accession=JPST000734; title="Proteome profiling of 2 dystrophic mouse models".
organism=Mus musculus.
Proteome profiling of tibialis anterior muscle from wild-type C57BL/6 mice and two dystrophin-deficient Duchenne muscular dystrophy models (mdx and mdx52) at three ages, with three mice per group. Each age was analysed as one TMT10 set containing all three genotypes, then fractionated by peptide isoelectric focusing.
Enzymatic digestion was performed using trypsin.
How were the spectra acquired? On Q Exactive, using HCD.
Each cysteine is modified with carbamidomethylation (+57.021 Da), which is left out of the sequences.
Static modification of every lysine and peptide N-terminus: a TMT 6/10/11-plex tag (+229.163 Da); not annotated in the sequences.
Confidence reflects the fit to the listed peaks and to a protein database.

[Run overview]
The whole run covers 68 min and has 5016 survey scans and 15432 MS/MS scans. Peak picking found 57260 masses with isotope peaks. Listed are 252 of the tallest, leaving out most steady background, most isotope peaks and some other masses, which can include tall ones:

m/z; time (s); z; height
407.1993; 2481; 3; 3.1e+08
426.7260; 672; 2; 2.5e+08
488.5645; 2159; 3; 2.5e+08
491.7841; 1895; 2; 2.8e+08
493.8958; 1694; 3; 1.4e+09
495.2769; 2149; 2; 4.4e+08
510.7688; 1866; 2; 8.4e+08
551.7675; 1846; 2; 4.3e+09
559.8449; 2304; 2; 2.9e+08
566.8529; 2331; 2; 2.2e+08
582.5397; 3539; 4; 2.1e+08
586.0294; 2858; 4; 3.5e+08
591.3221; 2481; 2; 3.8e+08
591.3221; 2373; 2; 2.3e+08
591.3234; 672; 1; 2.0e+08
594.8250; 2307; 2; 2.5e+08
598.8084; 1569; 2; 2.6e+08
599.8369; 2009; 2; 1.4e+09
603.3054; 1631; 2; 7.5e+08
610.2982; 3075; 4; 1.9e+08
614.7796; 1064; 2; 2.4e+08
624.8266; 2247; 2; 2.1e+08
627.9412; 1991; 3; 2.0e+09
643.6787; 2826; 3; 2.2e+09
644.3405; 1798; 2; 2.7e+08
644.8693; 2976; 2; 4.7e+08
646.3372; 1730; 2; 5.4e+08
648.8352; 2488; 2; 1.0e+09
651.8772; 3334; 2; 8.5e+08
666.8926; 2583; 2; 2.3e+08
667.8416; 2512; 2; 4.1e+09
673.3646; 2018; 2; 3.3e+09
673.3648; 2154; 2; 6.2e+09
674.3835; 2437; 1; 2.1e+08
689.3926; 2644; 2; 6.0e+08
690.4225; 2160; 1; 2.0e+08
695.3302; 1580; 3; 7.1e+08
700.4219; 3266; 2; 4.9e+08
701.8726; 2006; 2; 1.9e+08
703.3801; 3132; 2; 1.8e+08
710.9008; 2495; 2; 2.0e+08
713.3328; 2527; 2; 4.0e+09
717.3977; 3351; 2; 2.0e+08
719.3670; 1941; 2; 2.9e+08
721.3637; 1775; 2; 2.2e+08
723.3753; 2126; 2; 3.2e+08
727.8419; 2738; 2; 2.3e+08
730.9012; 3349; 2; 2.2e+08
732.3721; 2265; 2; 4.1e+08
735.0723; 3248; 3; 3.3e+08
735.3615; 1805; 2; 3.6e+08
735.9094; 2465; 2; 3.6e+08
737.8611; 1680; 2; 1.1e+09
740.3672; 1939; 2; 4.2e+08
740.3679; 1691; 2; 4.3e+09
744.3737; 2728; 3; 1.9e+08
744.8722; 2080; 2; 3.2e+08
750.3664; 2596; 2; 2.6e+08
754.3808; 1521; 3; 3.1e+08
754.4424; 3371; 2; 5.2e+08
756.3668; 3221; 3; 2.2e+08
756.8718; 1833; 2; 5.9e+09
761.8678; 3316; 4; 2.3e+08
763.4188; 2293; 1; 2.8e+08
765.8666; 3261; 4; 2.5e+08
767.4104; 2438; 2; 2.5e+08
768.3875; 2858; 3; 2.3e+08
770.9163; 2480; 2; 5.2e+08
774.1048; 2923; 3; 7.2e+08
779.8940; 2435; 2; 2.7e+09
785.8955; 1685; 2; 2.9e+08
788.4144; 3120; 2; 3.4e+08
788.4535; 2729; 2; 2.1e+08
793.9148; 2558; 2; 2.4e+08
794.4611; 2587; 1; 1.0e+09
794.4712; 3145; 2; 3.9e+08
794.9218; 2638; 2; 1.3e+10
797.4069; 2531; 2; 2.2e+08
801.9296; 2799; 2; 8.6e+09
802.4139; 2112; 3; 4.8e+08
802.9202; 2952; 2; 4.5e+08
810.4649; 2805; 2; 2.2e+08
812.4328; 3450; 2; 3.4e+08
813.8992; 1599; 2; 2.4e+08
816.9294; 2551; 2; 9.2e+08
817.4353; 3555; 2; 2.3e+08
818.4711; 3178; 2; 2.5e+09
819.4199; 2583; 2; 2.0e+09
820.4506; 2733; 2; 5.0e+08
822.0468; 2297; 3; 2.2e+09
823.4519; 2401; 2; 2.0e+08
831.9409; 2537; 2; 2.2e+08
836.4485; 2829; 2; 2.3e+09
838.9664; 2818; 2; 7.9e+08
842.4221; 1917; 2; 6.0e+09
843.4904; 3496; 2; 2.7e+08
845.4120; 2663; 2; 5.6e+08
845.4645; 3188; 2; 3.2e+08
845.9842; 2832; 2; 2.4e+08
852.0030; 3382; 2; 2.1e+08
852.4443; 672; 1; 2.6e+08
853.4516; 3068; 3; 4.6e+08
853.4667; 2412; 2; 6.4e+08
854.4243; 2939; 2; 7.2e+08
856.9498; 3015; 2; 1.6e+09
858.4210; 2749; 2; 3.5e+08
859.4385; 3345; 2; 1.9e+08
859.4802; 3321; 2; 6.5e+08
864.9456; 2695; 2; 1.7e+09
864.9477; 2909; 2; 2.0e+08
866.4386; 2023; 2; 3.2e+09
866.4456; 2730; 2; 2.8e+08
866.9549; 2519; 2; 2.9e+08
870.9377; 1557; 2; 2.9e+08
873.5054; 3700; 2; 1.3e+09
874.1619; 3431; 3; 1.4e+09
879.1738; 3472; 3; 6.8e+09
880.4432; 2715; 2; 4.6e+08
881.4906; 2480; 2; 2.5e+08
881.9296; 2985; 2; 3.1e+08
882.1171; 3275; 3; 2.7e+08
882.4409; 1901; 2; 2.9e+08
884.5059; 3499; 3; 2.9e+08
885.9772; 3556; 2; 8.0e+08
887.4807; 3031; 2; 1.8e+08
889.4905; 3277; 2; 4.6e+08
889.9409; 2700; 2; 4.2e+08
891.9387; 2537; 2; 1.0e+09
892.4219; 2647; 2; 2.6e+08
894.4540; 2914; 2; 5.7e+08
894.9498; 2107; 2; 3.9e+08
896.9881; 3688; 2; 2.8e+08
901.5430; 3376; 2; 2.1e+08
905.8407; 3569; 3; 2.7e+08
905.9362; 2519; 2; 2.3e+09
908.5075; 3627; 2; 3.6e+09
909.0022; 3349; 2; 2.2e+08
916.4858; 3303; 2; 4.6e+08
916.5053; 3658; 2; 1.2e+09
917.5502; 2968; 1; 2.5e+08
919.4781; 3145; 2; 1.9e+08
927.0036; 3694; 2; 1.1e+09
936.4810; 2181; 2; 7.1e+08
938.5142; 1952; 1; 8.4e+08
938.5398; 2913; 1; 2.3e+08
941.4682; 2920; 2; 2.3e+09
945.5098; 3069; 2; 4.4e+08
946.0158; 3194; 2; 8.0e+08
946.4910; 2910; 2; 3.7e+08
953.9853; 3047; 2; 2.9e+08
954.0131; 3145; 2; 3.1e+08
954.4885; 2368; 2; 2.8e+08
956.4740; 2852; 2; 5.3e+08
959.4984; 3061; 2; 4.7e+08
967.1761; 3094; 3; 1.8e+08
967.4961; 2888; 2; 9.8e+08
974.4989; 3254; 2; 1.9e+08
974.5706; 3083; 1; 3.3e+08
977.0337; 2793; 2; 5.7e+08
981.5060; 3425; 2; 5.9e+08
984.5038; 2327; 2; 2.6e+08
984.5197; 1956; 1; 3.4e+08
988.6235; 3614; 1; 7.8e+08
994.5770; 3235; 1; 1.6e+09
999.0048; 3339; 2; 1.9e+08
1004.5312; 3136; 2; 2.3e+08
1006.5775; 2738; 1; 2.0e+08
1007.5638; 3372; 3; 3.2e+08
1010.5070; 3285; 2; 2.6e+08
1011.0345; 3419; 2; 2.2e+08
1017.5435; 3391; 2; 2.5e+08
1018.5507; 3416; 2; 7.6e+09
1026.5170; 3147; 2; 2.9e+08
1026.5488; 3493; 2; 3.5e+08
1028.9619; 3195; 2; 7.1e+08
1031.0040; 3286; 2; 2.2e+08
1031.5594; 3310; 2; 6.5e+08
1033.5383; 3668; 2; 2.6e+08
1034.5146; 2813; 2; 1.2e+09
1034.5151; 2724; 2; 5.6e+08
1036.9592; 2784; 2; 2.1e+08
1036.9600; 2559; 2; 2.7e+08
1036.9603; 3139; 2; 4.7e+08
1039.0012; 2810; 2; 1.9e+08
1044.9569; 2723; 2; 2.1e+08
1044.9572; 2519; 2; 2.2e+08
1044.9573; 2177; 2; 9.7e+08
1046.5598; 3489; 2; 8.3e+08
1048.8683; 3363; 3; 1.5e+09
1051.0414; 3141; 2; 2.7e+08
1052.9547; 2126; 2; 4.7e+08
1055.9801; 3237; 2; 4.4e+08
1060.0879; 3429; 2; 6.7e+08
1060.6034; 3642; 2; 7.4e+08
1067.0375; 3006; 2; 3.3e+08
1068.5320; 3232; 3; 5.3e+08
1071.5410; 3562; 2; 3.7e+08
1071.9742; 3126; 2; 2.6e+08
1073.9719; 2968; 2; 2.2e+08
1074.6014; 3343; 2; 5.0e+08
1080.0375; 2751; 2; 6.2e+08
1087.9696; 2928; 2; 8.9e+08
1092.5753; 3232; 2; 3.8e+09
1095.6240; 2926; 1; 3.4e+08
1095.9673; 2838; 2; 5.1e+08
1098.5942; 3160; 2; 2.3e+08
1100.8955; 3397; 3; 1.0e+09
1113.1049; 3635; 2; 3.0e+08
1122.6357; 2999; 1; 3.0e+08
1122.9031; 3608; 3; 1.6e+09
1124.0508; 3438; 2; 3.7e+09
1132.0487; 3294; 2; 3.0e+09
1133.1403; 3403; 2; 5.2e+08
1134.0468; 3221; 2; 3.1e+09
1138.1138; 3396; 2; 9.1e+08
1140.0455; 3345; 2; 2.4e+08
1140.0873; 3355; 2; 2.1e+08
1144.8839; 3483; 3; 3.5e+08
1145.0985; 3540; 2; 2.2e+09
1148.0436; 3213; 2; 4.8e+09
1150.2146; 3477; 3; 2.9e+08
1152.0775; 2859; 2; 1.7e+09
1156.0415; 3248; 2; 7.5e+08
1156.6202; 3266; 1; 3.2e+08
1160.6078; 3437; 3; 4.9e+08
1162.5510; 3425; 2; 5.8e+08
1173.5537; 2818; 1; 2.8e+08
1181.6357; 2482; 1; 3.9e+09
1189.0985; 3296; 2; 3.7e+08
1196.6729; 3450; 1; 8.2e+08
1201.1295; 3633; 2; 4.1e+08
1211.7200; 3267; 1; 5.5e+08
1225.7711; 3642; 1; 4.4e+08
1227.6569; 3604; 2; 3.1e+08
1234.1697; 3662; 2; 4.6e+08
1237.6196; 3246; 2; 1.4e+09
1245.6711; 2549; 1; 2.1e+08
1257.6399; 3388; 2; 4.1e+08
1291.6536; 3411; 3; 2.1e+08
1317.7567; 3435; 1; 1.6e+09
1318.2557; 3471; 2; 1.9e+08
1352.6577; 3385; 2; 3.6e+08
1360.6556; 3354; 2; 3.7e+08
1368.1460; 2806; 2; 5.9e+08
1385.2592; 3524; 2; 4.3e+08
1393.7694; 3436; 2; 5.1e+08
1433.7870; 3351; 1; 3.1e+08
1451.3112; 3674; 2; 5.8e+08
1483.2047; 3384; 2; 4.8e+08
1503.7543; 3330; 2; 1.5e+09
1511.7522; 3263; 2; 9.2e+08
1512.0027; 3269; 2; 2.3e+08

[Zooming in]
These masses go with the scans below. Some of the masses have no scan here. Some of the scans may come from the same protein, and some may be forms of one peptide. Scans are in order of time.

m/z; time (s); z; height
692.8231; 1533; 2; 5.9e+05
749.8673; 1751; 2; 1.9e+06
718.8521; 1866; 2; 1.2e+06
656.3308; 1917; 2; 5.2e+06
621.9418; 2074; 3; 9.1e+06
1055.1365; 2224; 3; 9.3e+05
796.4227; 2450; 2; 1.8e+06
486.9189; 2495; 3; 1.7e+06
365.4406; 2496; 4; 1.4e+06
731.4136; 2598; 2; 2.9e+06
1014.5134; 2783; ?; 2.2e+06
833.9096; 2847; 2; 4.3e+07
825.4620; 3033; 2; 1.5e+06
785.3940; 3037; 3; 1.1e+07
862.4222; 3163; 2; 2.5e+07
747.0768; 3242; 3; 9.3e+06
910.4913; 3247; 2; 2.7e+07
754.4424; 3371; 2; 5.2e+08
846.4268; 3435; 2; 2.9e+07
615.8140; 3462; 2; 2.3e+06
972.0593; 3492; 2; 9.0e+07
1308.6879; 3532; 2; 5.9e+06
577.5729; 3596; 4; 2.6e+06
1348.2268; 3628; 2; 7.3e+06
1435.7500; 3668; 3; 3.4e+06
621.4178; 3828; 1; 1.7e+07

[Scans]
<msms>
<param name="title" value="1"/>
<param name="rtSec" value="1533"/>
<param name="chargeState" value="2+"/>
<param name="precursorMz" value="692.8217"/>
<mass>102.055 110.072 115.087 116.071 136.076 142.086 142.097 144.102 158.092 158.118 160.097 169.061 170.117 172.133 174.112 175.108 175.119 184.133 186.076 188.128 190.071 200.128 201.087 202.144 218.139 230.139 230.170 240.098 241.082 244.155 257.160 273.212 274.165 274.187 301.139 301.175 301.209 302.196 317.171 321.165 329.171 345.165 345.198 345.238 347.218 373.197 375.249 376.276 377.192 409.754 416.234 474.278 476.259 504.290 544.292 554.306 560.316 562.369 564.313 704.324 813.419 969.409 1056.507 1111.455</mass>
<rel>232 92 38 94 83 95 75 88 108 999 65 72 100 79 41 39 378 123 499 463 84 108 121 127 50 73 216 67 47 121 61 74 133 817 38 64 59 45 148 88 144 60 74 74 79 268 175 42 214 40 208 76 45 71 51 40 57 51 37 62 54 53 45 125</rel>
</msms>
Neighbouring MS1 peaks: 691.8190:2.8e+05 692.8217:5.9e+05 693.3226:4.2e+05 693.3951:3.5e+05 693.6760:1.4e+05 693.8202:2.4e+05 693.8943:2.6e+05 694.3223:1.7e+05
Assigned peaks:
* 102.055 = imm(E)
* 136.076 = imm(Y)
* 158.092 = y1-NH3
* 175.119 = y1
* 230.170 = cleaved tag
* 257.160 = y2-NH3
* 273.212 = a1
* 274.187 = y2
* 301.209 = b1
* 416.234 = b2
* 544.292 = b3
* 704.324 = b4
* 969.409 = y7
* 1111.455 = b7
What it could be:
1. ADQCYEDVR: near certain
From: Coronin-1A (Coro1a, O89053)

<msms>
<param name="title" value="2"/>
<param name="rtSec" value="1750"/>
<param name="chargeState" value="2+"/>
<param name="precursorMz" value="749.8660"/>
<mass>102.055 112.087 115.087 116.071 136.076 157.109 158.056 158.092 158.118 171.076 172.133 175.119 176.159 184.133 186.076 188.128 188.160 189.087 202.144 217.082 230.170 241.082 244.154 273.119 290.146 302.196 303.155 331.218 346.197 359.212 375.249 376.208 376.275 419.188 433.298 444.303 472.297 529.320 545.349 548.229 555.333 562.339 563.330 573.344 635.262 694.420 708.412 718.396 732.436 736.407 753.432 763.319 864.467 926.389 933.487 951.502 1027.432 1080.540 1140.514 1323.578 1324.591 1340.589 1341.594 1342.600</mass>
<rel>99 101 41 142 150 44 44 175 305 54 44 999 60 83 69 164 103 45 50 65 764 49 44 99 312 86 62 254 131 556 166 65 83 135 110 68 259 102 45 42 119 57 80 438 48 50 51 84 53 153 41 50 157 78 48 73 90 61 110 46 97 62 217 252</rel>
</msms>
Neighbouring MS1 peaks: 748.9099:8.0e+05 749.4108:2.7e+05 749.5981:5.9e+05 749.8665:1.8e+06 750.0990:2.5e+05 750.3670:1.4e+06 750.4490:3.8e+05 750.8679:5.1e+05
Assigned peaks:
* 102.055 = imm(E)
* 112.087 = imm(R-NH3)
* 136.076 = imm(Y)
* 157.109 = y1-H2O
* 158.092 = y1-NH3
* 175.119 = y1
* 189.087 = internal SE-CO
* 217.082 = internal SE
* 230.170 = cleaved tag
* 273.119 = y2-NH3
* 290.146 = y2
* 331.218 = a1
* 359.212 = b1
* 419.188 = y3
* 444.303 = a2
* 472.297 = b2
* 545.349 = a3
* 548.229 = y4
* 555.333 = b3-H2O
* 573.344 = b3
* 635.262 = y5
* 708.412 = a4
* 718.396 = b4-H2O
* 736.407 = b4
* 763.319 = y6
* 864.467 = b5
* 926.389 = y7
* 933.487 = b6-H2O
* 951.502 = b6
* 1027.432 = y8
* 1080.540 = b7
* 1140.514 = y9
What it could be:
1. ELTYQSEEDR: near certain
From: Myosin-3 (Myh3, P13541)

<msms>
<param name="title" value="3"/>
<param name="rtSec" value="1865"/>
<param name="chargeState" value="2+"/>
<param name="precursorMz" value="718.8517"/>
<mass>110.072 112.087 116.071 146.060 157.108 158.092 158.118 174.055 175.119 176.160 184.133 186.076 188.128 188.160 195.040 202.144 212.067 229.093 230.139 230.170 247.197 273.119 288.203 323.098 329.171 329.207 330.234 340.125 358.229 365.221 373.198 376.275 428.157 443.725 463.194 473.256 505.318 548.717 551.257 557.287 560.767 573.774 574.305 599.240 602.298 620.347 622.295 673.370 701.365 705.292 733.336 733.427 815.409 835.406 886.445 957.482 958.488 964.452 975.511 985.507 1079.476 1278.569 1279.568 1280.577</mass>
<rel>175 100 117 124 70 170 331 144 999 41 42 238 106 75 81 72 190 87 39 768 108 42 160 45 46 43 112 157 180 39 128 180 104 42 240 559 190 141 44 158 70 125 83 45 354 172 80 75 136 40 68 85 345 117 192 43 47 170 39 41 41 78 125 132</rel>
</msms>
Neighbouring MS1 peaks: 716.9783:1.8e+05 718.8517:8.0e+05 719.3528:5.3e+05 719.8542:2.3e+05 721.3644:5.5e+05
Assigned peaks:
* 112.087 = imm(R-NH3)
* 157.108 = y1-H2O
* 158.092 = y1-NH3
* 175.119 = y1
* 230.170 = cleaved tag
* 273.119 = y2-NH3
* 330.234 = a1
* 358.229 = b1
* 463.194 = y3-NH3
* 473.256 = b2
* 551.257 = y4
* 574.305 = a3
* 602.298 = b3
* 622.295 = y5
* 673.370 = a4
* 701.365 = b4
* 815.409 = b5
* 835.406 = y7
* 886.445 = b6
* 957.482 = b7
* 958.488 = b7 M+1
* 964.452 = y8
* 1079.476 = y9
What it could be:
1. QDEVNAAW(kyn)DR: very likely
From: Spectrin alpha chain, erythrocytic 1 (Spta1, P08032)

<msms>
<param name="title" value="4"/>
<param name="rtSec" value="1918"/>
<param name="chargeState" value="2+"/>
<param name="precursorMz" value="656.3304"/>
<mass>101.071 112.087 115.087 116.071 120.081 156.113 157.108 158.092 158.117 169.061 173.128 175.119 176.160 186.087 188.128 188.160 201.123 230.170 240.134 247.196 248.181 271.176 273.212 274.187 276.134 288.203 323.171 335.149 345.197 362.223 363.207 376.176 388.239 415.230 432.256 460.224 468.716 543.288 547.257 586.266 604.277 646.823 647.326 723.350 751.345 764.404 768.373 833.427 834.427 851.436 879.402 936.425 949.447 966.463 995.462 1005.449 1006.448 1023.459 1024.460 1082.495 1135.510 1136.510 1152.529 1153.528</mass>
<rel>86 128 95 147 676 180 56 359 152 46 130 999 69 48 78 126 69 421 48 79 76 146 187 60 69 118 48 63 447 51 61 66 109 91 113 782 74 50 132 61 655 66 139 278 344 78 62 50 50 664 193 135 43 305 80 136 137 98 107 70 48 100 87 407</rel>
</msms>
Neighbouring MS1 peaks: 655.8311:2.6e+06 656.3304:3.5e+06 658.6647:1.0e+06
Assigned peaks:
* 101.071 = imm(Q)
* 112.087 = imm(R-NH3)
* 120.081 = imm(F)
* 157.108 = y1-H2O
* 158.092 = y1-NH3
* 173.128 = internal SL-CO
* 175.119 = y1
* 186.087 = internal QG
* 201.123 = internal SL
* 230.170 = cleaved tag
* 271.176 = y2-NH3
* 276.134 = internal FQ
* 288.203 = y2
* 345.197 = b1
* 415.230 = y4-NH3
* 432.256 = y4
* 460.224 = b2
* 543.288 = y5-NH3
* 547.257 = b3
* 586.266 = b4-H2O
* 604.277 = b4
* 646.823 = precursor-H2O++
* 647.326 = precursor-H2O++ M+1
* 723.350 = a5
* 751.345 = b5
* 764.404 = y7
* 833.427 = y8-H2O
* 834.427 = y8-H2O M+1
* 851.436 = y8
* 879.402 = b6
* 936.425 = b7
* 966.463 = y9
* 995.462 = a8
* 1005.449 = b8-H2O
* 1006.448 = b8-H2O M+1
* 1023.459 = b8
* 1024.460 = b8 M+1
What it could be:
1. DDSGFQGSLR via the M+1 peak: near certain
From: Immunoglobulin-like and fibronectin type III domain-containing protein 1 (Igfn1, Q3KNY0)

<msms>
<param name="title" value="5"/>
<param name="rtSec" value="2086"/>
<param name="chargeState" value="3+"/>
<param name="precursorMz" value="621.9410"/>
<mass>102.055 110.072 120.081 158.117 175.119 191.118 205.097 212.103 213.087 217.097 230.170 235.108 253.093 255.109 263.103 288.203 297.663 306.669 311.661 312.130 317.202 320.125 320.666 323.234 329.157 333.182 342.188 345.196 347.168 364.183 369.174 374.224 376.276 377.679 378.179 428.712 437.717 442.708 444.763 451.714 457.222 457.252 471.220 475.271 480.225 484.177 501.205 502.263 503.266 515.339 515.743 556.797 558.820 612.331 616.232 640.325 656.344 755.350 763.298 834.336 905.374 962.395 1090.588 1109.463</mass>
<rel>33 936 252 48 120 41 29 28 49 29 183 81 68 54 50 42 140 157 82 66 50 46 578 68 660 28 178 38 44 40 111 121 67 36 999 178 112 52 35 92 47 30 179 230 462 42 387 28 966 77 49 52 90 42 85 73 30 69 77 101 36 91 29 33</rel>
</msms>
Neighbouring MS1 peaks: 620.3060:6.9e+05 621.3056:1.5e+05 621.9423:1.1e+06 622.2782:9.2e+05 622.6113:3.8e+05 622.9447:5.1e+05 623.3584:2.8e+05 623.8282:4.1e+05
Assigned peaks:
* 102.055 = imm(E)
* 110.072 = imm(H)
* 120.081 = imm(F)
* 175.119 = y1
* 205.097 = internal FG
* 230.170 = cleaved tag
* 235.108 = internal DF-CO
* 253.093 = internal HD
* 255.109 = y2-NH3
* 263.103 = internal DF
* 311.661 = b4-H2O++
* 312.130 = y3-NH3
* 317.202 = b1
* 320.125 = internal DFG
* 320.666 = b4++
* 329.157 = y3
* 369.174 = b5-H2O++
* 374.224 = b2
* 378.179 = b5++
* 442.708 = b6-H2O++
* 451.714 = b6++
* 471.220 = b7-H2O++
* 475.271 = a3
* 480.225 = b7++
* 484.177 = y5-NH3
* 501.205 = y5
* 503.266 = b3
* 515.743 = b8++
* 612.331 = a4
* 616.232 = y6
* 640.325 = b4
* 755.350 = b5
* 763.298 = y7
* 834.336 = y8
* 905.374 = y9
* 962.395 = y10
* 1109.463 = y11
What it could be:
1. SGEHDFGAAFDGDGD(-h2o)R: very likely
From: Phosphoglucomutase-1 (Pgm1, Q9D0F9)

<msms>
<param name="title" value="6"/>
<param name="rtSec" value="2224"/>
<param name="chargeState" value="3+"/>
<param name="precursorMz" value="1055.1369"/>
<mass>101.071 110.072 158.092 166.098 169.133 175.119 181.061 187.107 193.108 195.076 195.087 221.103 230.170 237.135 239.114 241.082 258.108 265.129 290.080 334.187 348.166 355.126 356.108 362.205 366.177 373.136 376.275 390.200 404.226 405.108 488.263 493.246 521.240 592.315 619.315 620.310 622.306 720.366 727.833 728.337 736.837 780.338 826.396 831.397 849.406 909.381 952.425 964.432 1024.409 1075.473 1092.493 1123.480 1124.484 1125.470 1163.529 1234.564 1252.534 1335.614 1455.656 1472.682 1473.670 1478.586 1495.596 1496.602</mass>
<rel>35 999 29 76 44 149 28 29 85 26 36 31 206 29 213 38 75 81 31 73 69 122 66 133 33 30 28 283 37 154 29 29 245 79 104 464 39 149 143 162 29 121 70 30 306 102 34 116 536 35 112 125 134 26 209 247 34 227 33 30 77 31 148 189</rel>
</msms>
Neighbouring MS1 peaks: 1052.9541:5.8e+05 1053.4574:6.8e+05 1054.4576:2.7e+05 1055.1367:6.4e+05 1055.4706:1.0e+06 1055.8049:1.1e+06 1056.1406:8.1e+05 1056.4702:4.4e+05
Assigned peaks:
* 101.071 = imm(Q)
* 110.072 = imm(H)
* 158.092 = y1-NH3
* 175.119 = y1
* 221.103 = internal HT-H2O
* 230.170 = cleaved tag
* 237.135 = internal VH
* 239.114 = internal HT
* 258.108 = internal QE
* 290.080 = internal CE
* 334.187 = internal PVH
* 355.126 = internal QED-H2O
* 362.205 = a1
* 373.136 = internal QED
* 390.200 = b1
* 404.226 = y3
* 405.108 = internal CED
* 493.246 = a2
* 521.240 = b2
* 592.315 = a3
* 619.315 = y5
* 620.310 = b3
* 720.366 = y6
* 727.833 = y13-H2O++
* 728.337 = y13-H2O++ M+1
* 736.837 = y13++
* 780.338 = b4
* 831.397 = y7-H2O
* 849.406 = y7
* 909.381 = b5
* 964.432 = y8
* 1024.409 = b6
* 1075.473 = y9-NH3
* 1092.493 = y9
* 1123.480 = b7
* 1124.484 = b7 M+1
* 1163.529 = y10
* 1234.564 = y11
* 1335.614 = y12
* 1455.656 = y13-NH3
* 1472.682 = y13
* 1478.586 = b10-NH3
* 1495.596 = b10
* 1496.602 = b10 M+1
What it could be:
1. CMVCEDVQEDPVHTAAQDETSQQTR: near certain
From: Cardiac-enriched FHL2-interacting protein (CEFIP, D3Z1D3)

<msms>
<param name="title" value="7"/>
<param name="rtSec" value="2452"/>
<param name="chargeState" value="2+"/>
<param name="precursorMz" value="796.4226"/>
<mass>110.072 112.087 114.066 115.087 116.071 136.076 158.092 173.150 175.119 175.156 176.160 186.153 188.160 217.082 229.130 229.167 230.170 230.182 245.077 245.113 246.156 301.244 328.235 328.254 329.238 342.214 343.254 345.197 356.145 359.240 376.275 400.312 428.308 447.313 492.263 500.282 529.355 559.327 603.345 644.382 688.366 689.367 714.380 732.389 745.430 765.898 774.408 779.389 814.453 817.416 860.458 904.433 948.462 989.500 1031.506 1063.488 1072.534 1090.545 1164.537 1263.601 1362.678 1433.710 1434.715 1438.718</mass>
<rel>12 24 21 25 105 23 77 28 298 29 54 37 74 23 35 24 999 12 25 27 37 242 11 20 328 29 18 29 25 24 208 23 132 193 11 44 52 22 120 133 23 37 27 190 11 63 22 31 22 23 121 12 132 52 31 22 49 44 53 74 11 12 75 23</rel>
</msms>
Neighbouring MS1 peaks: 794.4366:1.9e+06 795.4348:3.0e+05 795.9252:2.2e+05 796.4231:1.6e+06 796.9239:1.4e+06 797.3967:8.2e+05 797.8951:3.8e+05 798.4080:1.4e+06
Assigned peaks:
* 112.087 = imm(R-NH3)
* 158.092 = y1-NH3
* 175.119 = y1
* 217.082 = internal TD
* 229.130 = y2-NH3
* 230.170 = cleaved tag
* 245.077 = internal DE
* 245.113 = internal TE(me)
* 246.156 = y2
* 301.244 = a1
* 329.238 = b1
* 342.214 = y3-NH3
* 359.240 = y3
* 400.312 = a2
* 428.308 = b2
* 529.355 = b3
* 603.345 = y5
* 644.382 = b4
* 714.380 = y6-H2O
* 732.389 = y6
* 745.430 = b5
* 860.458 = b6
* 948.462 = y8
* 989.500 = b7
* 1063.488 = y9
* 1072.534 = b8-H2O
* 1090.545 = b8
* 1164.537 = y10
* 1263.601 = y11
What it could be:
1. VVTDTDETE(me)LAR: very likely
From: Eukaryotic translation initiation factor 2 subunit 1 (Eif2s1, Q6ZWX6)

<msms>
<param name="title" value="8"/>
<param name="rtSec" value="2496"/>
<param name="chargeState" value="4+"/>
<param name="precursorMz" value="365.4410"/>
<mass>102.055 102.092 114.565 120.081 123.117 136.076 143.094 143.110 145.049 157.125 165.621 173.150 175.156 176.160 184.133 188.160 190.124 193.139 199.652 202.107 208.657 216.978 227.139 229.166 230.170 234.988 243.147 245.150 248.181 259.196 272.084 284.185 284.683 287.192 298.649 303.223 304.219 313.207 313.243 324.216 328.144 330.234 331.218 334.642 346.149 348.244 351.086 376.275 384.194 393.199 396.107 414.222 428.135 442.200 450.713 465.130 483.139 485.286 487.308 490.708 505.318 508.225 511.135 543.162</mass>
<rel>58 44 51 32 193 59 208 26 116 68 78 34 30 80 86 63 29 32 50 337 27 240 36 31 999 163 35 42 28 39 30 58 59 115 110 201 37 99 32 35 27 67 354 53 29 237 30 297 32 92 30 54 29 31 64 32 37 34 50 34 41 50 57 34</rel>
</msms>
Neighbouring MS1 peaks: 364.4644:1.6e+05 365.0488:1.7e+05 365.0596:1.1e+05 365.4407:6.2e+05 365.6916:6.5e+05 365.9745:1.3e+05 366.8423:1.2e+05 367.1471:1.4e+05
Assigned peaks:
* 102.055 = imm(E)
* 230.170 = cleaved tag
* 303.223 = a1
* 328.144 = y3-NH3++
* 331.218 = b1
* 376.275 = y1
* 384.194 = y4-H2O++
* 393.199 = y4++
* 396.107 = internal DLE(ca)
* 442.200 = y5-NH3++
* 450.713 = y5++
* 487.308 = y2-H2O
* 505.318 = y2
* 508.225 = y6++
* 511.135 = internal DDLE(ca)
What it could be:
1. TIDDLEEK + a calcium ion in place of two protons (+37.947 Da) (site open): very likely
From: Tropomyosin alpha-4 chain (Tpm4, Q6IRU2)

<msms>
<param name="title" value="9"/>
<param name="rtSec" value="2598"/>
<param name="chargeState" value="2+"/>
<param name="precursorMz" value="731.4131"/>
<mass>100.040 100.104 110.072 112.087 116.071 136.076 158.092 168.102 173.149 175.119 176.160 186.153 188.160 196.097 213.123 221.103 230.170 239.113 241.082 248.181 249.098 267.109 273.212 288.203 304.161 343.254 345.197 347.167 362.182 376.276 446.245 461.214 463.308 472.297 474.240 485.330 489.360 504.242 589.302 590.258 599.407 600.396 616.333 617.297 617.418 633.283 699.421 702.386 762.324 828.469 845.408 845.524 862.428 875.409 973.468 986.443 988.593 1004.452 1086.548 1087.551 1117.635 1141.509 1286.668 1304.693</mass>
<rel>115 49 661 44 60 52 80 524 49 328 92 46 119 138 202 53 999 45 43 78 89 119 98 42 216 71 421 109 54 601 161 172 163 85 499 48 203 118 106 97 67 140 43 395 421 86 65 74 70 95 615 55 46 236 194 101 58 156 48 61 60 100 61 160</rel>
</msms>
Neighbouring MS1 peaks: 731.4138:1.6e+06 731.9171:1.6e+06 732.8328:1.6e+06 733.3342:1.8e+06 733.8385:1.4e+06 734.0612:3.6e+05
Assigned peaks:
* 230.170 = cleaved tag
* 345.197 = b1
* 376.276 = y1
* 446.245 = a2
* 474.240 = b2
* 489.360 = y2
* 599.407 = y3-H2O
* 600.396 = y3-NH3
* 617.418 = y3
* 845.408 = b5
* 973.468 = b6
* 988.593 = y6
* 1086.548 = b7
* 1087.551 = b7 M+1
* 1117.635 = y7
What it could be:
1. DEEIEQLK: toss-up
2. DEEIEQIK: toss-up
These differ only by I and L, which have the same mass.
From: Myosin-3 (Myh3, P13541)

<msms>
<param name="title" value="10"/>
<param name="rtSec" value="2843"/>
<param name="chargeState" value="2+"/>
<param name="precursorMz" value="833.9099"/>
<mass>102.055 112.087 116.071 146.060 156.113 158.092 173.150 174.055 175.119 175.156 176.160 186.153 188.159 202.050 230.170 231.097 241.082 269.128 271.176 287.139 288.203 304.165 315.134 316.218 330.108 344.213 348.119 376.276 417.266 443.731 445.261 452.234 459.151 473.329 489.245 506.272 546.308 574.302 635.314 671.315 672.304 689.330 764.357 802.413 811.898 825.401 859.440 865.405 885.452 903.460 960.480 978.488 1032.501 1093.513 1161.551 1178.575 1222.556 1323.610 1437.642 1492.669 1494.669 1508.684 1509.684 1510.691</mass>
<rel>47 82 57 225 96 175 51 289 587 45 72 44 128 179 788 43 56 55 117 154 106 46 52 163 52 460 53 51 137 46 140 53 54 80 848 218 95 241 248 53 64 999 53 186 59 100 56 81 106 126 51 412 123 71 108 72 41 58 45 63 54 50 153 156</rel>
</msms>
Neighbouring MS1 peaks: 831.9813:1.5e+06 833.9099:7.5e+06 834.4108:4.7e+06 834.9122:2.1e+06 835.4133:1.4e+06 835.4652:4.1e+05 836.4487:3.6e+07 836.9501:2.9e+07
Assigned peaks:
* 102.055 = imm(E)
* 112.087 = imm(R-NH3)
* 158.092 = y1-NH3
* 175.119 = y1
* 230.170 = cleaved tag
* 231.097 = internal TE
* 271.176 = y2-NH3
* 288.203 = y2
* 316.218 = a1
* 330.108 = internal EW(diox)-H2O
* 344.213 = b1
* 348.119 = internal EW(diox)
* 417.266 = a2
* 445.261 = b2
* 489.245 = y3-NH3
* 506.272 = y3
* 546.308 = a3
* 574.302 = b3
* 635.314 = y4
* 671.315 = b4-H2O
* 672.304 = b4-NH3
* 689.330 = b4
* 764.357 = y5
* 802.413 = b5
* 825.401 = precursor-NH3++
* 865.405 = y6
* 885.452 = b6-H2O
* 903.460 = b6
* 960.480 = y7-H2O
* 978.488 = y7
* 1032.501 = b7
* 1093.513 = y8
* 1161.551 = b8
* 1222.556 = y9
* 1323.610 = y10
What it could be:
1. NTEDLTEEW(diox)LR: very likely
From: Glia maturation factor beta (Gmfb, Q9CQI3)

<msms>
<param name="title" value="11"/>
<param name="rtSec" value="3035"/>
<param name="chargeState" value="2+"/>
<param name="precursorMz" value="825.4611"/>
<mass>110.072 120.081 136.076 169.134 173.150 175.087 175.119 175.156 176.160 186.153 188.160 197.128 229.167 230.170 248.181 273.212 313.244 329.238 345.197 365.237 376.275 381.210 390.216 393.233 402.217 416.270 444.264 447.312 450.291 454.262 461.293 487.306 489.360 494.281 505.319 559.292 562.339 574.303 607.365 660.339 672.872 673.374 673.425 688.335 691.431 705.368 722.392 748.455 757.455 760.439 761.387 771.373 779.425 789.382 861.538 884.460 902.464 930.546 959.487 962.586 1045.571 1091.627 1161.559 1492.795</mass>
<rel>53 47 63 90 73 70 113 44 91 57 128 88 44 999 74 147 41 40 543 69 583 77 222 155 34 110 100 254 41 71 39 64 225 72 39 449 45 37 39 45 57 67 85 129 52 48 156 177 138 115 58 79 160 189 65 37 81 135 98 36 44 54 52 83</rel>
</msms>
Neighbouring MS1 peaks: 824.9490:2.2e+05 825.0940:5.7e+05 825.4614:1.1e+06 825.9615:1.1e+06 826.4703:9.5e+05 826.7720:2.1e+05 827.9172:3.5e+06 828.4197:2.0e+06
Assigned peaks:
* 230.170 = cleaved tag
* 345.197 = b1
* 376.275 = y1
* 416.270 = a2
* 444.264 = b2
* 489.360 = y2
* 559.292 = b3
* 660.339 = a4
* 673.425 = y3-H2O
* 688.335 = b4
* 691.431 = y3
* 748.455 = y4
* 761.387 = a5
* 771.373 = b5-H2O
* 789.382 = b5
* 861.538 = y5
* 884.460 = b6-H2O
* 902.464 = b6
* 959.487 = b7
* 962.586 = y6
* 1091.627 = y7
* 1161.559 = b8
What it could be:
1. DVDETIGW(ox)IK: very likely
From: Spectrin alpha chain, non-erythrocytic 1 (Sptan1, P16546)

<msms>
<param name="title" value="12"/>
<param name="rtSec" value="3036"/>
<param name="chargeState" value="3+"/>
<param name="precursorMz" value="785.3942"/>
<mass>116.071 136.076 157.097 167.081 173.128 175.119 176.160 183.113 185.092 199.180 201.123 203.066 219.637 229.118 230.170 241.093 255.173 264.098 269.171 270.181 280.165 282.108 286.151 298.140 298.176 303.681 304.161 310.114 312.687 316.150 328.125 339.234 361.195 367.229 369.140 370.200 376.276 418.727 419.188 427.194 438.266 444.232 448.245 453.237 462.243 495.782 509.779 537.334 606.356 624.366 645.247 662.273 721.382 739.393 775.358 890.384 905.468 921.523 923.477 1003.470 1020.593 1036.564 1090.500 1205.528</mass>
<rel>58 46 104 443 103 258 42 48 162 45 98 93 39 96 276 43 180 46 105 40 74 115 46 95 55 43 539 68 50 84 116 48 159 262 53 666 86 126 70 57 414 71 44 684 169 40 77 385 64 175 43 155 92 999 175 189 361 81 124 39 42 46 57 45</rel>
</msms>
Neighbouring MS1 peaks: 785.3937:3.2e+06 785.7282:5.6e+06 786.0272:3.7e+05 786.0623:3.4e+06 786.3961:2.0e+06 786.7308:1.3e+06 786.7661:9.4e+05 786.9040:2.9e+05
Assigned peaks:
* 157.097 = internal PS-CO
* 167.081 = internal PS-H2O
* 173.128 = internal SI-CO
* 175.119 = y1
* 183.113 = internal SI-H2O
* 185.092 = internal PS
* 201.123 = internal SI
* 203.066 = internal SD
* 219.637 = b2++
* 229.118 = internal LD
* 230.170 = cleaved tag
* 269.171 = b3++
* 280.165 = internal PSI-H2O
* 286.151 = y2-H2O
* 298.140 = internal LDS-H2O
* 298.176 = internal PSI
* 303.681 = b4-H2O++
* 304.161 = y2
* 312.687 = b4++
* 316.150 = internal LDS
* 339.234 = a1
* 361.195 = b5-H2O++
* 367.229 = b1
* 370.200 = b5++
* 418.727 = b6++
* 419.188 = y3
* 438.266 = b2
* 453.237 = b7-H2O++
* 462.243 = b7++
* 509.779 = b8-H2O++
* 537.334 = b3
* 606.356 = b4-H2O
* 624.366 = b4
* 645.247 = y5-NH3
* 662.273 = y5
* 721.382 = b5-H2O
* 739.393 = b5
* 775.358 = y6
* 890.384 = y7
* 905.468 = b7-H2O
* 923.477 = b7
* 1003.470 = y8
* 1036.564 = b8
* 1090.500 = y9
* 1205.528 = y10
What it could be:
1. HAVSDPSILDSLDLNEDER: near certain
From: Eukaryotic translation initiation factor 2 subunit 1 (Eif2s1, Q6ZWX6)

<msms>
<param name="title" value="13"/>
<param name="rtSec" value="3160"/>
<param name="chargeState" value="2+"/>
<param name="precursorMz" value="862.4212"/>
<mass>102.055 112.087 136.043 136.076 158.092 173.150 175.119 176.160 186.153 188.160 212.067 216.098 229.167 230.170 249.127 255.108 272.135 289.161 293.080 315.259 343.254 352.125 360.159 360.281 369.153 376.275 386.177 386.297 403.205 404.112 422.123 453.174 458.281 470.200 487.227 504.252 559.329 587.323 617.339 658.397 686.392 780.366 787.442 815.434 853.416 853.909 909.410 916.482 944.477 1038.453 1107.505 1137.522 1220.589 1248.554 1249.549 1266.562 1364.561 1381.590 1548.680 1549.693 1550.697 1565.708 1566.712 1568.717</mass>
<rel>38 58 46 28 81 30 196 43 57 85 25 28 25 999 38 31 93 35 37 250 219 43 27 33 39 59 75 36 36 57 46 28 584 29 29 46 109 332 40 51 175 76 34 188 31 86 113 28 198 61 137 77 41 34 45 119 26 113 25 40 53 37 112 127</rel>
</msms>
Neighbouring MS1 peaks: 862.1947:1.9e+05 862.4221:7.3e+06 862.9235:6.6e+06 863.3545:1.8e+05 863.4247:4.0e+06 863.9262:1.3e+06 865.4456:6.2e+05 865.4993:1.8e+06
Assigned peaks:
* 102.055 = imm(E)
* 112.087 = imm(R-NH3)
* 158.092 = y1-NH3
* 175.119 = y1
* 216.098 = internal TN
* 230.170 = cleaved tag
* 272.135 = y2-NH3
* 289.161 = y2
* 293.080 = internal EM(diox)
* 315.259 = a1
* 343.254 = b1
* 386.177 = y3-NH3
* 403.205 = y3
* 404.112 = internal EEM(diox)-H2O
* 422.123 = internal EEM(diox)
* 458.281 = b2
* 487.227 = y4-NH3
* 504.252 = y4
* 559.329 = a3
* 587.323 = b3
* 617.339 = y5
* 658.397 = a4
* 686.392 = b4
* 780.366 = y6
* 787.442 = a5
* 815.434 = b5
* 853.416 = precursor-H2O++
* 853.909 = precursor-NH3++
* 909.410 = y7
* 916.482 = a6
* 944.477 = b6
* 1038.453 = y8
* 1107.505 = b7
* 1137.522 = y9
* 1220.589 = b8
* 1248.554 = y10-H2O
* 1249.549 = y10-H2O M+1
* 1266.562 = y10
* 1364.561 = y11-NH3
* 1381.590 = y11
What it could be:
1. IDEVEEM(diox)LTNNR: very likely
From: NADH dehydrogenase [ubiquinone] iron-sulfur protein 2, mitochondrial (Ndufs2, Q91WD5)

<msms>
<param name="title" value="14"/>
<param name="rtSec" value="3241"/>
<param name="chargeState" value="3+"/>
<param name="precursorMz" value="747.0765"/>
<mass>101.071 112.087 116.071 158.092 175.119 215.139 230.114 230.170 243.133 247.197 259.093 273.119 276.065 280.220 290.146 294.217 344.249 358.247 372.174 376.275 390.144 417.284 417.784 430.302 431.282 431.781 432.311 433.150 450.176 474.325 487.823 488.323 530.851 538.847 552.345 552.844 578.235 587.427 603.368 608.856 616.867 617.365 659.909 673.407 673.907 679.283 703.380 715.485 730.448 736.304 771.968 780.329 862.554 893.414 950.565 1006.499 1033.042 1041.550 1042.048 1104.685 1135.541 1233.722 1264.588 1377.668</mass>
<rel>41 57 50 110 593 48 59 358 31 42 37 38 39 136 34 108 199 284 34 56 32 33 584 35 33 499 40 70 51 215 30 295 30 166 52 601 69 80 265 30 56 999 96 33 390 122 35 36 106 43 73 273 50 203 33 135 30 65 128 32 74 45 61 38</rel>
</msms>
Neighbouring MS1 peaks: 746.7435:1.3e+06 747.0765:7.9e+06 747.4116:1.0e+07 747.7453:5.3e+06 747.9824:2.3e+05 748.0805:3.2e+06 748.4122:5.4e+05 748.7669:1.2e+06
Assigned peaks:
* 101.071 = imm(Q)
* 112.087 = imm(R-NH3)
* 158.092 = y1-NH3
* 175.119 = y1
* 215.139 = internal LT
* 230.114 = internal TQ
* 230.170 = cleaved tag
* 243.133 = internal LE
* 259.093 = internal EE
* 273.119 = y2-NH3
* 276.065 = internal CD
* 290.146 = y2
* 294.217 = b1++
* 358.247 = b2++
* 372.174 = internal LEE
* 390.144 = internal TQC
* 431.781 = b3++
* 433.150 = y3-NH3
* 450.176 = y3
* 488.323 = b4++
* 552.844 = b5++
* 578.235 = y4
* 587.427 = b1
* 608.856 = b6-NH3++
* 617.365 = b6++
* 673.907 = b7++
* 679.283 = y5
* 715.485 = b2
* 730.448 = b8++
* 771.968 = b9-H2O++
* 780.329 = y6
* 862.554 = b3
* 893.414 = y7
* 1006.499 = y8
* 1104.685 = b5
* 1135.541 = y9
* 1233.722 = b6
* 1264.588 = y10
* 1377.668 = y11
What it could be:
1. KQFLEELLTTQCDR: near certain
From: Myosin regulatory light chain 11 (Myl11, P97457)

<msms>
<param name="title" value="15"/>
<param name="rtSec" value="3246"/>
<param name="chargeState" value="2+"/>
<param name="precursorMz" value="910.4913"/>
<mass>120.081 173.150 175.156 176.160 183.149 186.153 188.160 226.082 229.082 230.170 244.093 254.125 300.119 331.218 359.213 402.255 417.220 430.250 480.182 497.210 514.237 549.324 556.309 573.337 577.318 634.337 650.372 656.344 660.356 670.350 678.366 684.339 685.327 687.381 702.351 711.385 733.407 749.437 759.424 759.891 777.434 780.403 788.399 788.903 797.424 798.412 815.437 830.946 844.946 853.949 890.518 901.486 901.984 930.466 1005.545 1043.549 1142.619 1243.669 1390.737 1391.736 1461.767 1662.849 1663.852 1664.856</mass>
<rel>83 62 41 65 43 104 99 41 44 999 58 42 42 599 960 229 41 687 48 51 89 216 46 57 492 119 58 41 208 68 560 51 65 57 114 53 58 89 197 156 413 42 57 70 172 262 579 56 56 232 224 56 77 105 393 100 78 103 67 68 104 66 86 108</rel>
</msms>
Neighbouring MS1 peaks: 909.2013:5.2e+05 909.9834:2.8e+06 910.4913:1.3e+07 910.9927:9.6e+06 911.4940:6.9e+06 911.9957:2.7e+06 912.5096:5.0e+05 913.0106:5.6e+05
Assigned peaks:
* 120.081 = imm(F)
* 230.170 = cleaved tag
* 244.093 = internal DQ
* 331.218 = a1
* 359.213 = b1
* 402.255 = a2
* 430.250 = b2
* 514.237 = internal DQNR
* 549.324 = a3
* 556.309 = y5-NH3
* 573.337 = y5
* 577.318 = b3
* 650.372 = a4
* 660.356 = b4-H2O
* 670.350 = y6-NH3
* 678.366 = b4
* 687.381 = y6
* 749.437 = a5
* 759.424 = b5-H2O
* 759.891 = b11++
* 777.434 = b5
* 788.399 = b12++
* 788.903 = b12++ M+1
* 797.424 = y7-H2O
* 798.412 = y7-NH3
* 815.437 = y7
* 844.946 = b13++
* 890.518 = b6
* 901.486 = precursor-H2O++
* 901.984 = precursor-NH3++
* 930.466 = y8
* 1005.545 = b7
* 1043.549 = y9
* 1142.619 = y10
* 1243.669 = y11
* 1390.737 = y12
* 1391.736 = y12 M+1
* 1461.767 = y13
What it could be:
1. EAFTVIDQNRDGII: near certain
From: Myosin regulatory light chain 11 (Myl11, P97457)

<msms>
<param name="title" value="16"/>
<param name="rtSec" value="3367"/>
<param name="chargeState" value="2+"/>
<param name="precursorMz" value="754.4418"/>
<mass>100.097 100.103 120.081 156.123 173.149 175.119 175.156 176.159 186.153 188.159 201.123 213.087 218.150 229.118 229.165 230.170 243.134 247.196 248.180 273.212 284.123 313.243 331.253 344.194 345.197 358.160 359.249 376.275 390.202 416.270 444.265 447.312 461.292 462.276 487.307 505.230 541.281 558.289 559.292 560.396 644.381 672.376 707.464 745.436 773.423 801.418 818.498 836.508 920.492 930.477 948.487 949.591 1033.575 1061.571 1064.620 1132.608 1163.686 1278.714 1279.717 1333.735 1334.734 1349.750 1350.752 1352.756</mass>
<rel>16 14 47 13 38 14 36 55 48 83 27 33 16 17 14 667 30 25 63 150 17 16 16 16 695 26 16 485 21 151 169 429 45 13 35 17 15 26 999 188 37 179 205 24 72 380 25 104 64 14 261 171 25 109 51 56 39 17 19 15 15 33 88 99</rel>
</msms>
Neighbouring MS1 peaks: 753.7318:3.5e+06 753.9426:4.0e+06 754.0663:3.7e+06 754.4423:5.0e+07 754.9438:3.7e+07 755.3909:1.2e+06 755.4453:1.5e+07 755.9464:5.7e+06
Assigned peaks:
* 120.081 = imm(F)
* 201.123 = internal DL-CO
* 229.118 = internal DL
* 230.170 = cleaved tag
* 243.134 = internal LE
* 345.197 = b1
* 358.160 = internal DLE
* 359.249 = y1-NH3
* 376.275 = y1
* 390.202 = internal LEF
* 416.270 = a2
* 444.265 = b2
* 447.312 = y2
* 505.230 = internal DLEF
* 541.281 = b3-H2O
* 559.292 = b3
* 560.396 = y3
* 644.381 = a4
* 672.376 = b4
* 707.464 = y4
* 745.436 = precursor-H2O++
* 773.423 = a5
* 801.418 = b5
* 818.498 = y5-H2O
* 836.508 = y5
* 920.492 = a6
* 930.477 = b6-H2O
* 948.487 = b6
* 949.591 = y6
* 1033.575 = a7
* 1061.571 = b7
* 1064.620 = y7
* 1132.608 = b8
* 1163.686 = y8
What it could be:
1. DVDLEFLAK: near certain
From: Transitional endoplasmic reticulum ATPase (Vcp, Q01853)

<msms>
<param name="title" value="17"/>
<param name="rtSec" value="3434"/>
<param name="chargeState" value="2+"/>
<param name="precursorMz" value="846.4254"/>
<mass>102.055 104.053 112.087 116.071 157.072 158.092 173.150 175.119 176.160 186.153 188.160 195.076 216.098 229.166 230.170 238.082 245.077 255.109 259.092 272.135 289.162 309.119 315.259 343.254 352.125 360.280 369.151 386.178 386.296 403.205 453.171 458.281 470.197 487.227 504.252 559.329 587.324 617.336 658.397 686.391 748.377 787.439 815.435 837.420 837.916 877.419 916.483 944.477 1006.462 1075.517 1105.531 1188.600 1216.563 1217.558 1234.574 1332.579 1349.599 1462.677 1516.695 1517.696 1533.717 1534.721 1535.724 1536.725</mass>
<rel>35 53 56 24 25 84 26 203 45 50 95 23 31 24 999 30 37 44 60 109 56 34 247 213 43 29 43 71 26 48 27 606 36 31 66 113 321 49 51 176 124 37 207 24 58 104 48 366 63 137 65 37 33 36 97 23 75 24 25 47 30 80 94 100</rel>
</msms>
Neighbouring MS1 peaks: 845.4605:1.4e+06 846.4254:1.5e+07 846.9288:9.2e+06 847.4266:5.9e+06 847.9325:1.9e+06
Relative to scan 13, the neutral mass is about 31.99 Da lighter. The peaks in common include that scan's b4, b5, b6, y1, y2, y3, y4 and y5. Shifted by that mass: that scan's b7 to 1075.517, b8 to 1188.600, y6 to 748.377, y7 to 877.419, y8 to 1006.462.
Assigned peaks:
* 102.055 = imm(E)
* 104.053 = imm(M)
* 112.087 = imm(R-NH3)
* 158.092 = y1-NH3
* 175.119 = y1
* 216.098 = internal TN
* 230.170 = cleaved tag
* 245.077 = internal DE
* 259.092 = internal EE
* 272.135 = y2-NH3
* 289.162 = y2
* 315.259 = a1
* 343.254 = b1
* 386.178 = y3-NH3
* 403.205 = y3
* 458.281 = b2
* 487.227 = y4-NH3
* 504.252 = y4
* 559.329 = a3
* 587.324 = b3
* 617.336 = y5
* 658.397 = a4
* 686.391 = b4
* 748.377 = y6
* 787.439 = a5
* 815.435 = b5
* 837.420 = precursor-H2O++
* 837.916 = precursor-NH3++
* 877.419 = y7
* 916.483 = a6
* 944.477 = b6
* 1006.462 = y8
* 1075.517 = b7
* 1105.531 = y9
* 1188.600 = b8
* 1216.563 = y10-H2O
* 1217.558 = y10-H2O M+1
* 1234.574 = y10
* 1332.579 = y11-NH3
* 1349.599 = y11
What it could be:
1. IDEVEEMLTNNR: near certain
From: NADH dehydrogenase [ubiquinone] iron-sulfur protein 2, mitochondrial (Ndufs2, Q91WD5)

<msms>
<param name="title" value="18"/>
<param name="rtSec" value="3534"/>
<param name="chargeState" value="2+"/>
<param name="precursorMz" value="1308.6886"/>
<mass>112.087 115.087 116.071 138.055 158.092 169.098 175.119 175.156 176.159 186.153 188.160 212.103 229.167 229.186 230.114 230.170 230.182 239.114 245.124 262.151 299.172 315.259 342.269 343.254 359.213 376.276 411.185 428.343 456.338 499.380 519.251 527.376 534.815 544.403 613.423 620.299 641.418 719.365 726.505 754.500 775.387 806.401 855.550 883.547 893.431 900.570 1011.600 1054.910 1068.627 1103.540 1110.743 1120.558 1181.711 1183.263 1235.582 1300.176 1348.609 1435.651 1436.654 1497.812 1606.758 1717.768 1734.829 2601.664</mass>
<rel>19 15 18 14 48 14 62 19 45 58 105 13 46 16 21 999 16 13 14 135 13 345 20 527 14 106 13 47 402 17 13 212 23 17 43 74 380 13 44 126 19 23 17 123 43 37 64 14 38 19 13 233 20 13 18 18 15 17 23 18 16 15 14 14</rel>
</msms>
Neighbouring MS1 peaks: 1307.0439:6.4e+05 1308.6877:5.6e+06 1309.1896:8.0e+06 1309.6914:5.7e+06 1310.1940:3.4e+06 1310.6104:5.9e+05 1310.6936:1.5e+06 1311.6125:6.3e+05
Assigned peaks:
* 112.087 = imm(R-NH3)
* 158.092 = y1-NH3
* 175.119 = y1
* 212.103 = internal TQ-H2O
* 230.114 = internal TQ
* 230.170 = cleaved tag
* 245.124 = y2-NH3
* 262.151 = y2
* 299.172 = internal LAN
* 315.259 = a1
* 343.254 = b1
* 428.343 = a2
* 456.338 = b2
* 499.380 = a3
* 519.251 = y4
* 527.376 = b3
* 613.423 = a4
* 620.299 = y5
* 641.418 = b4
* 719.365 = y6
* 726.505 = a5
* 754.500 = b5
* 806.401 = y7
* 855.550 = a6
* 883.547 = b6
* 893.431 = y8
* 1011.600 = b7
* 1068.627 = b8
* 1103.540 = y11-NH3
* 1120.558 = y11
* 1181.711 = b9
* 1235.582 = y12
* 1300.176 = precursor-NH3++
* 1435.651 = y14
* 1436.654 = y14 M+1
What it could be:
1. ILANLEQGLAEDGGLSSVTQESR: near certain
From: Trafficking protein particle complex subunit 12 (Trappc12, Q8K2L8)

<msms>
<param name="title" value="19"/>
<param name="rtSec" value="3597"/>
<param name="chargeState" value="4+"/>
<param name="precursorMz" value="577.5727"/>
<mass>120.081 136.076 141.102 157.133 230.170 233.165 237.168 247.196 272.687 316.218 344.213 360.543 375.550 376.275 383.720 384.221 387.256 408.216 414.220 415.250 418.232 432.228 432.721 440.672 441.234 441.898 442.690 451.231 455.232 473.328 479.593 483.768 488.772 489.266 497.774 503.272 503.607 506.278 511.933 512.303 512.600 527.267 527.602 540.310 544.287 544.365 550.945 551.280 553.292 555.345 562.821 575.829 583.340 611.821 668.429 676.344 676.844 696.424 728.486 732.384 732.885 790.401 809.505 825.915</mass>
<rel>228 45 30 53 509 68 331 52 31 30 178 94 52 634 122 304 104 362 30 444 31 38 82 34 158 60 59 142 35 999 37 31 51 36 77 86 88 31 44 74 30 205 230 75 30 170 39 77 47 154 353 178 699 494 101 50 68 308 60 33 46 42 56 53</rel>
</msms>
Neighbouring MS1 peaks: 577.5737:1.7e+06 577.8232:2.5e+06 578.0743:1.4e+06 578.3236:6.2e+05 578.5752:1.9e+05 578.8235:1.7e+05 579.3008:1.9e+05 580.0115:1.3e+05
Assigned peaks:
* 120.081 = imm(F)
* 230.170 = cleaved tag
* 237.168 = y2++
* 272.687 = y3++
* 316.218 = a1
* 344.213 = b1
* 376.275 = y1
* 387.256 = a2
* 415.250 = b2
* 432.228 = y6-H2O++
* 432.721 = y6-NH3++
* 441.234 = y6++
* 473.328 = y2
* 488.772 = y7-H2O++
* 489.266 = y7-NH3++
* 497.774 = y7++
* 512.303 = b3
* 544.365 = y3
* 553.292 = y8-H2O++
* 555.345 = a4
* 583.340 = b4
* 668.429 = a5
* 696.424 = b5
* 728.486 = y5
* 809.505 = b6
What it could be:
1. NAPAIIFIDELDAIAPK with a calcium ion in place of two protons (+37.947 Da); the site is not settled: very likely
From: Transitional endoplasmic reticulum ATPase (Vcp, Q01853)

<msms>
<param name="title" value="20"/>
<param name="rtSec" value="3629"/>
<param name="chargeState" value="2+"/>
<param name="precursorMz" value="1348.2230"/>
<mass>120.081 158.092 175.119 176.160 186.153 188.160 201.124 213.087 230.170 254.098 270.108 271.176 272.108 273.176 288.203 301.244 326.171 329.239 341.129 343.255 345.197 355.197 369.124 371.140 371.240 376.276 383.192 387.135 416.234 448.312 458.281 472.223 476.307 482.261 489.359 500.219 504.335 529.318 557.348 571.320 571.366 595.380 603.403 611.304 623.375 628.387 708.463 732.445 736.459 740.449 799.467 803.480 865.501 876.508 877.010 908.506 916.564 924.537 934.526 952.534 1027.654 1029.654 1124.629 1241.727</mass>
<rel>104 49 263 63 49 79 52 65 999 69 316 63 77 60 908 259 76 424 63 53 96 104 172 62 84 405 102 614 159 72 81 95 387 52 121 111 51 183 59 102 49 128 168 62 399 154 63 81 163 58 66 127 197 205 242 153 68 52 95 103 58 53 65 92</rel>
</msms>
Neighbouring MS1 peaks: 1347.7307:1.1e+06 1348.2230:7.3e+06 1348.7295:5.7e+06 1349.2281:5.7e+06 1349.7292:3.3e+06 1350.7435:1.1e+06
Assigned peaks:
* 120.081 = imm(F)
* 230.170 = cleaved tag
* 301.244 = a1
* 326.171 = internal PDI
* 329.239 = b1
* 376.276 = y1
* 448.312 = a2
* 476.307 = b2
* 489.359 = y2
* 595.380 = a3
* 603.403 = y3
* 623.375 = b3
* 708.463 = a4
* 732.445 = y4
* 736.459 = b4
* 803.480 = y5
* 865.501 = b5
* 916.564 = y6
* 924.537 = a6
* 934.526 = b6-H2O
* 952.534 = b6
* 1029.654 = y7
* 1241.727 = y9
What it could be:
1. VFFIESICNDPDIIAENIK: near certain
From: 6-phosphofructo-2-kinase/fructose-2,6-bisphosphatase 1 (Pfkfb1, P70266)

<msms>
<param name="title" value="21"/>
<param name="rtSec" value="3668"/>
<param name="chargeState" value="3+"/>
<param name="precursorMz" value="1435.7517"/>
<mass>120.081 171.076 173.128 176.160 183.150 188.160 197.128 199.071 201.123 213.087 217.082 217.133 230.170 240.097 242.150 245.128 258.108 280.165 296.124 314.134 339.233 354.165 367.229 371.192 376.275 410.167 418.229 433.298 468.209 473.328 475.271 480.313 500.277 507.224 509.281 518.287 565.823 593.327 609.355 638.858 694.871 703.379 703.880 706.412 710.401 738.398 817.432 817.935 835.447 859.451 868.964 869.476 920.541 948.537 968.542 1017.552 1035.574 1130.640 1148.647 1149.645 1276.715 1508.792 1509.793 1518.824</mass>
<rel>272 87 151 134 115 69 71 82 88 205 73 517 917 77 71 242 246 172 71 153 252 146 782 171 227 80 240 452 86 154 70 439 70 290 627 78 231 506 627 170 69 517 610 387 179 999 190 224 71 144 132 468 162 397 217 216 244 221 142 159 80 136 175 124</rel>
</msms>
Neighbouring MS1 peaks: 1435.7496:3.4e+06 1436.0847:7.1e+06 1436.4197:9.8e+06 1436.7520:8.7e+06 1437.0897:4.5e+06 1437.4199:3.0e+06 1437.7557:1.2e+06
Assigned peaks:
* 120.081 = imm(F)
* 173.128 = internal LS-CO
* 199.071 = internal DT-H2O
* 201.123 = internal LS
* 213.087 = internal DP
* 217.082 = internal DT
* 217.133 = internal PF-CO
* 230.170 = cleaved tag
* 240.097 = internal QE-H2O
* 242.150 = internal LQ
* 245.128 = internal PF
* 258.108 = internal QE
* 296.124 = internal PDT-H2O
* 314.134 = internal PDT
* 339.233 = a1
* 367.229 = b1
* 371.192 = internal LQE
* 376.275 = y1
* 418.229 = b5++
* 433.298 = y2
* 480.313 = b2
* 507.224 = internal PFFD
* 509.281 = b7-H2O++
* 518.287 = b7++
* 565.823 = b8-H2O++
* 593.327 = y3
* 609.355 = b3
* 638.858 = b9++
* 694.871 = b10-NH3++
* 703.379 = b10++
* 703.880 = b10++ M+1
* 706.412 = y4
* 710.401 = a4
* 738.398 = b4
* 817.432 = b12++
* 817.935 = b12++ M+1
* 835.447 = b5
* 859.451 = b13-NH3++
* 869.476 = y5
* 920.541 = a6
* 948.537 = b6
* 968.542 = y6
* 1017.552 = b7-H2O
* 1035.574 = b7
* 1130.640 = b8-H2O
* 1148.647 = b8
* 1149.645 = b8 M+1
* 1276.715 = b9
* 1508.792 = y11
* 1509.793 = y11 M+1
* 1518.824 = b11
What it could be:
1. HLEEPLSLQELDTSSGVLLPFFDPDTNIVYLCGK: near certain
From: Coronin-1A (Coro1a, O89053)

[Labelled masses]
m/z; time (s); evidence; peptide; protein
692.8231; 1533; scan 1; ADQCYEDVR; Coro1a
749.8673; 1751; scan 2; ELTYQSEEDR; Myh3
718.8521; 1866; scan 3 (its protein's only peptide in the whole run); QDEVNAAW(kyn)DR; Spta1 (rests on one peptide)
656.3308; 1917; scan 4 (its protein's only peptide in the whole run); DDSGFQGSLR via the M+1 peak; Igfn1 (rests on one peptide)
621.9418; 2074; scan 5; SGEHDFGAAFDGDGD(-h2o)R; Pgm1
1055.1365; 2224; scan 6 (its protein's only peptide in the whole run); CMVCEDVQEDPVHTAAQDETSQQTR; CEFIP (rests on one peptide)
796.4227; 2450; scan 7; VVTDTDETE(me)LAR; Eif2s1
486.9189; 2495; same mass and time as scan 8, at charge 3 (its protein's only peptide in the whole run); TIDDLEEK with a calcium ion in place of two protons (+37.947 Da) (unlocalised); Tpm4 (rests on one peptide)
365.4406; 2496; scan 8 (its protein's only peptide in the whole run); TIDDLEEK and a calcium ion in place of two protons (+37.947 Da), position not fixed by the fragments; Tpm4 (rests on one peptide)
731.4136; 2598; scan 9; DEEIEQLK (I or L uncertain); Myh3
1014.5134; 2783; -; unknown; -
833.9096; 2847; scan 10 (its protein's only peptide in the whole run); NTEDLTEEW(diox)LR; Gmfb (rests on one peptide)
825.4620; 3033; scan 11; DVDETIGW(ox)IK; Sptan1
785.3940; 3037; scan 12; HAVSDPSILDSLDLNEDER; Eif2s1
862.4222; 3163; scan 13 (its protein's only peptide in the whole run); IDEVEEM(diox)LTNNR; Ndufs2 (rests on one peptide)
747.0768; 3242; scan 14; KQFLEELLTTQCDR; Myl11
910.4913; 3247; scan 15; EAFTVIDQNRDGII; Myl11
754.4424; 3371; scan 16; DVDLEFLAK; Vcp
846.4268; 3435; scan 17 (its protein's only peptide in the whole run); IDEVEEMLTNNR; Ndufs2 (rests on one peptide)
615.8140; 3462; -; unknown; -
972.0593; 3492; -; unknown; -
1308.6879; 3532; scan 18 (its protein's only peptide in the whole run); ILANLEQGLAEDGGLSSVTQESR; Trappc12 (rests on one peptide)
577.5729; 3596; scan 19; NAPAIIFIDELDAIAPK, carrying a calcium ion in place of two protons (+37.947 Da) at an undetermined site; Vcp
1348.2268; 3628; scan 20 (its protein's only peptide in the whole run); VFFIESICNDPDIIAENIK; Pfkfb1 (rests on one peptide)
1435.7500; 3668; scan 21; HLEEPLSLQELDTSSGVLLPFFDPDTNIVYLCGK; Coro1a
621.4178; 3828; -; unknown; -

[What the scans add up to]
- Scans 1 and 21: 2 peptides of Coronin-1A (Coro1a, O89053). These scans cover residues 21-29 and 254-287 of its 461 residues.
- Scans 2 and 9: 2 peptides of Myosin-3 (Myh3, P13541). These scans cover residues 1581-1588 and 1850-1859 of its 1940 residues.
- Scans 7 and 12: 2 peptides of Eukaryotic translation initiation factor 2 subunit 1 (Eif2s1, Q6ZWX6). These scans cover residues 155-173 and 277-288 of its 315 residues.
- Scans 14 and 15: 2 peptides of Myosin regulatory light chain 11 (Myl11, P97457). These scans cover residues 32-45 and 117-130 of its 169 residues.
- Scans 16 and 19: 2 peptides of Transitional endoplasmic reticulum ATPase (Vcp, Q01853). These scans cover residues 296-312 and 669-677 of its 806 residues.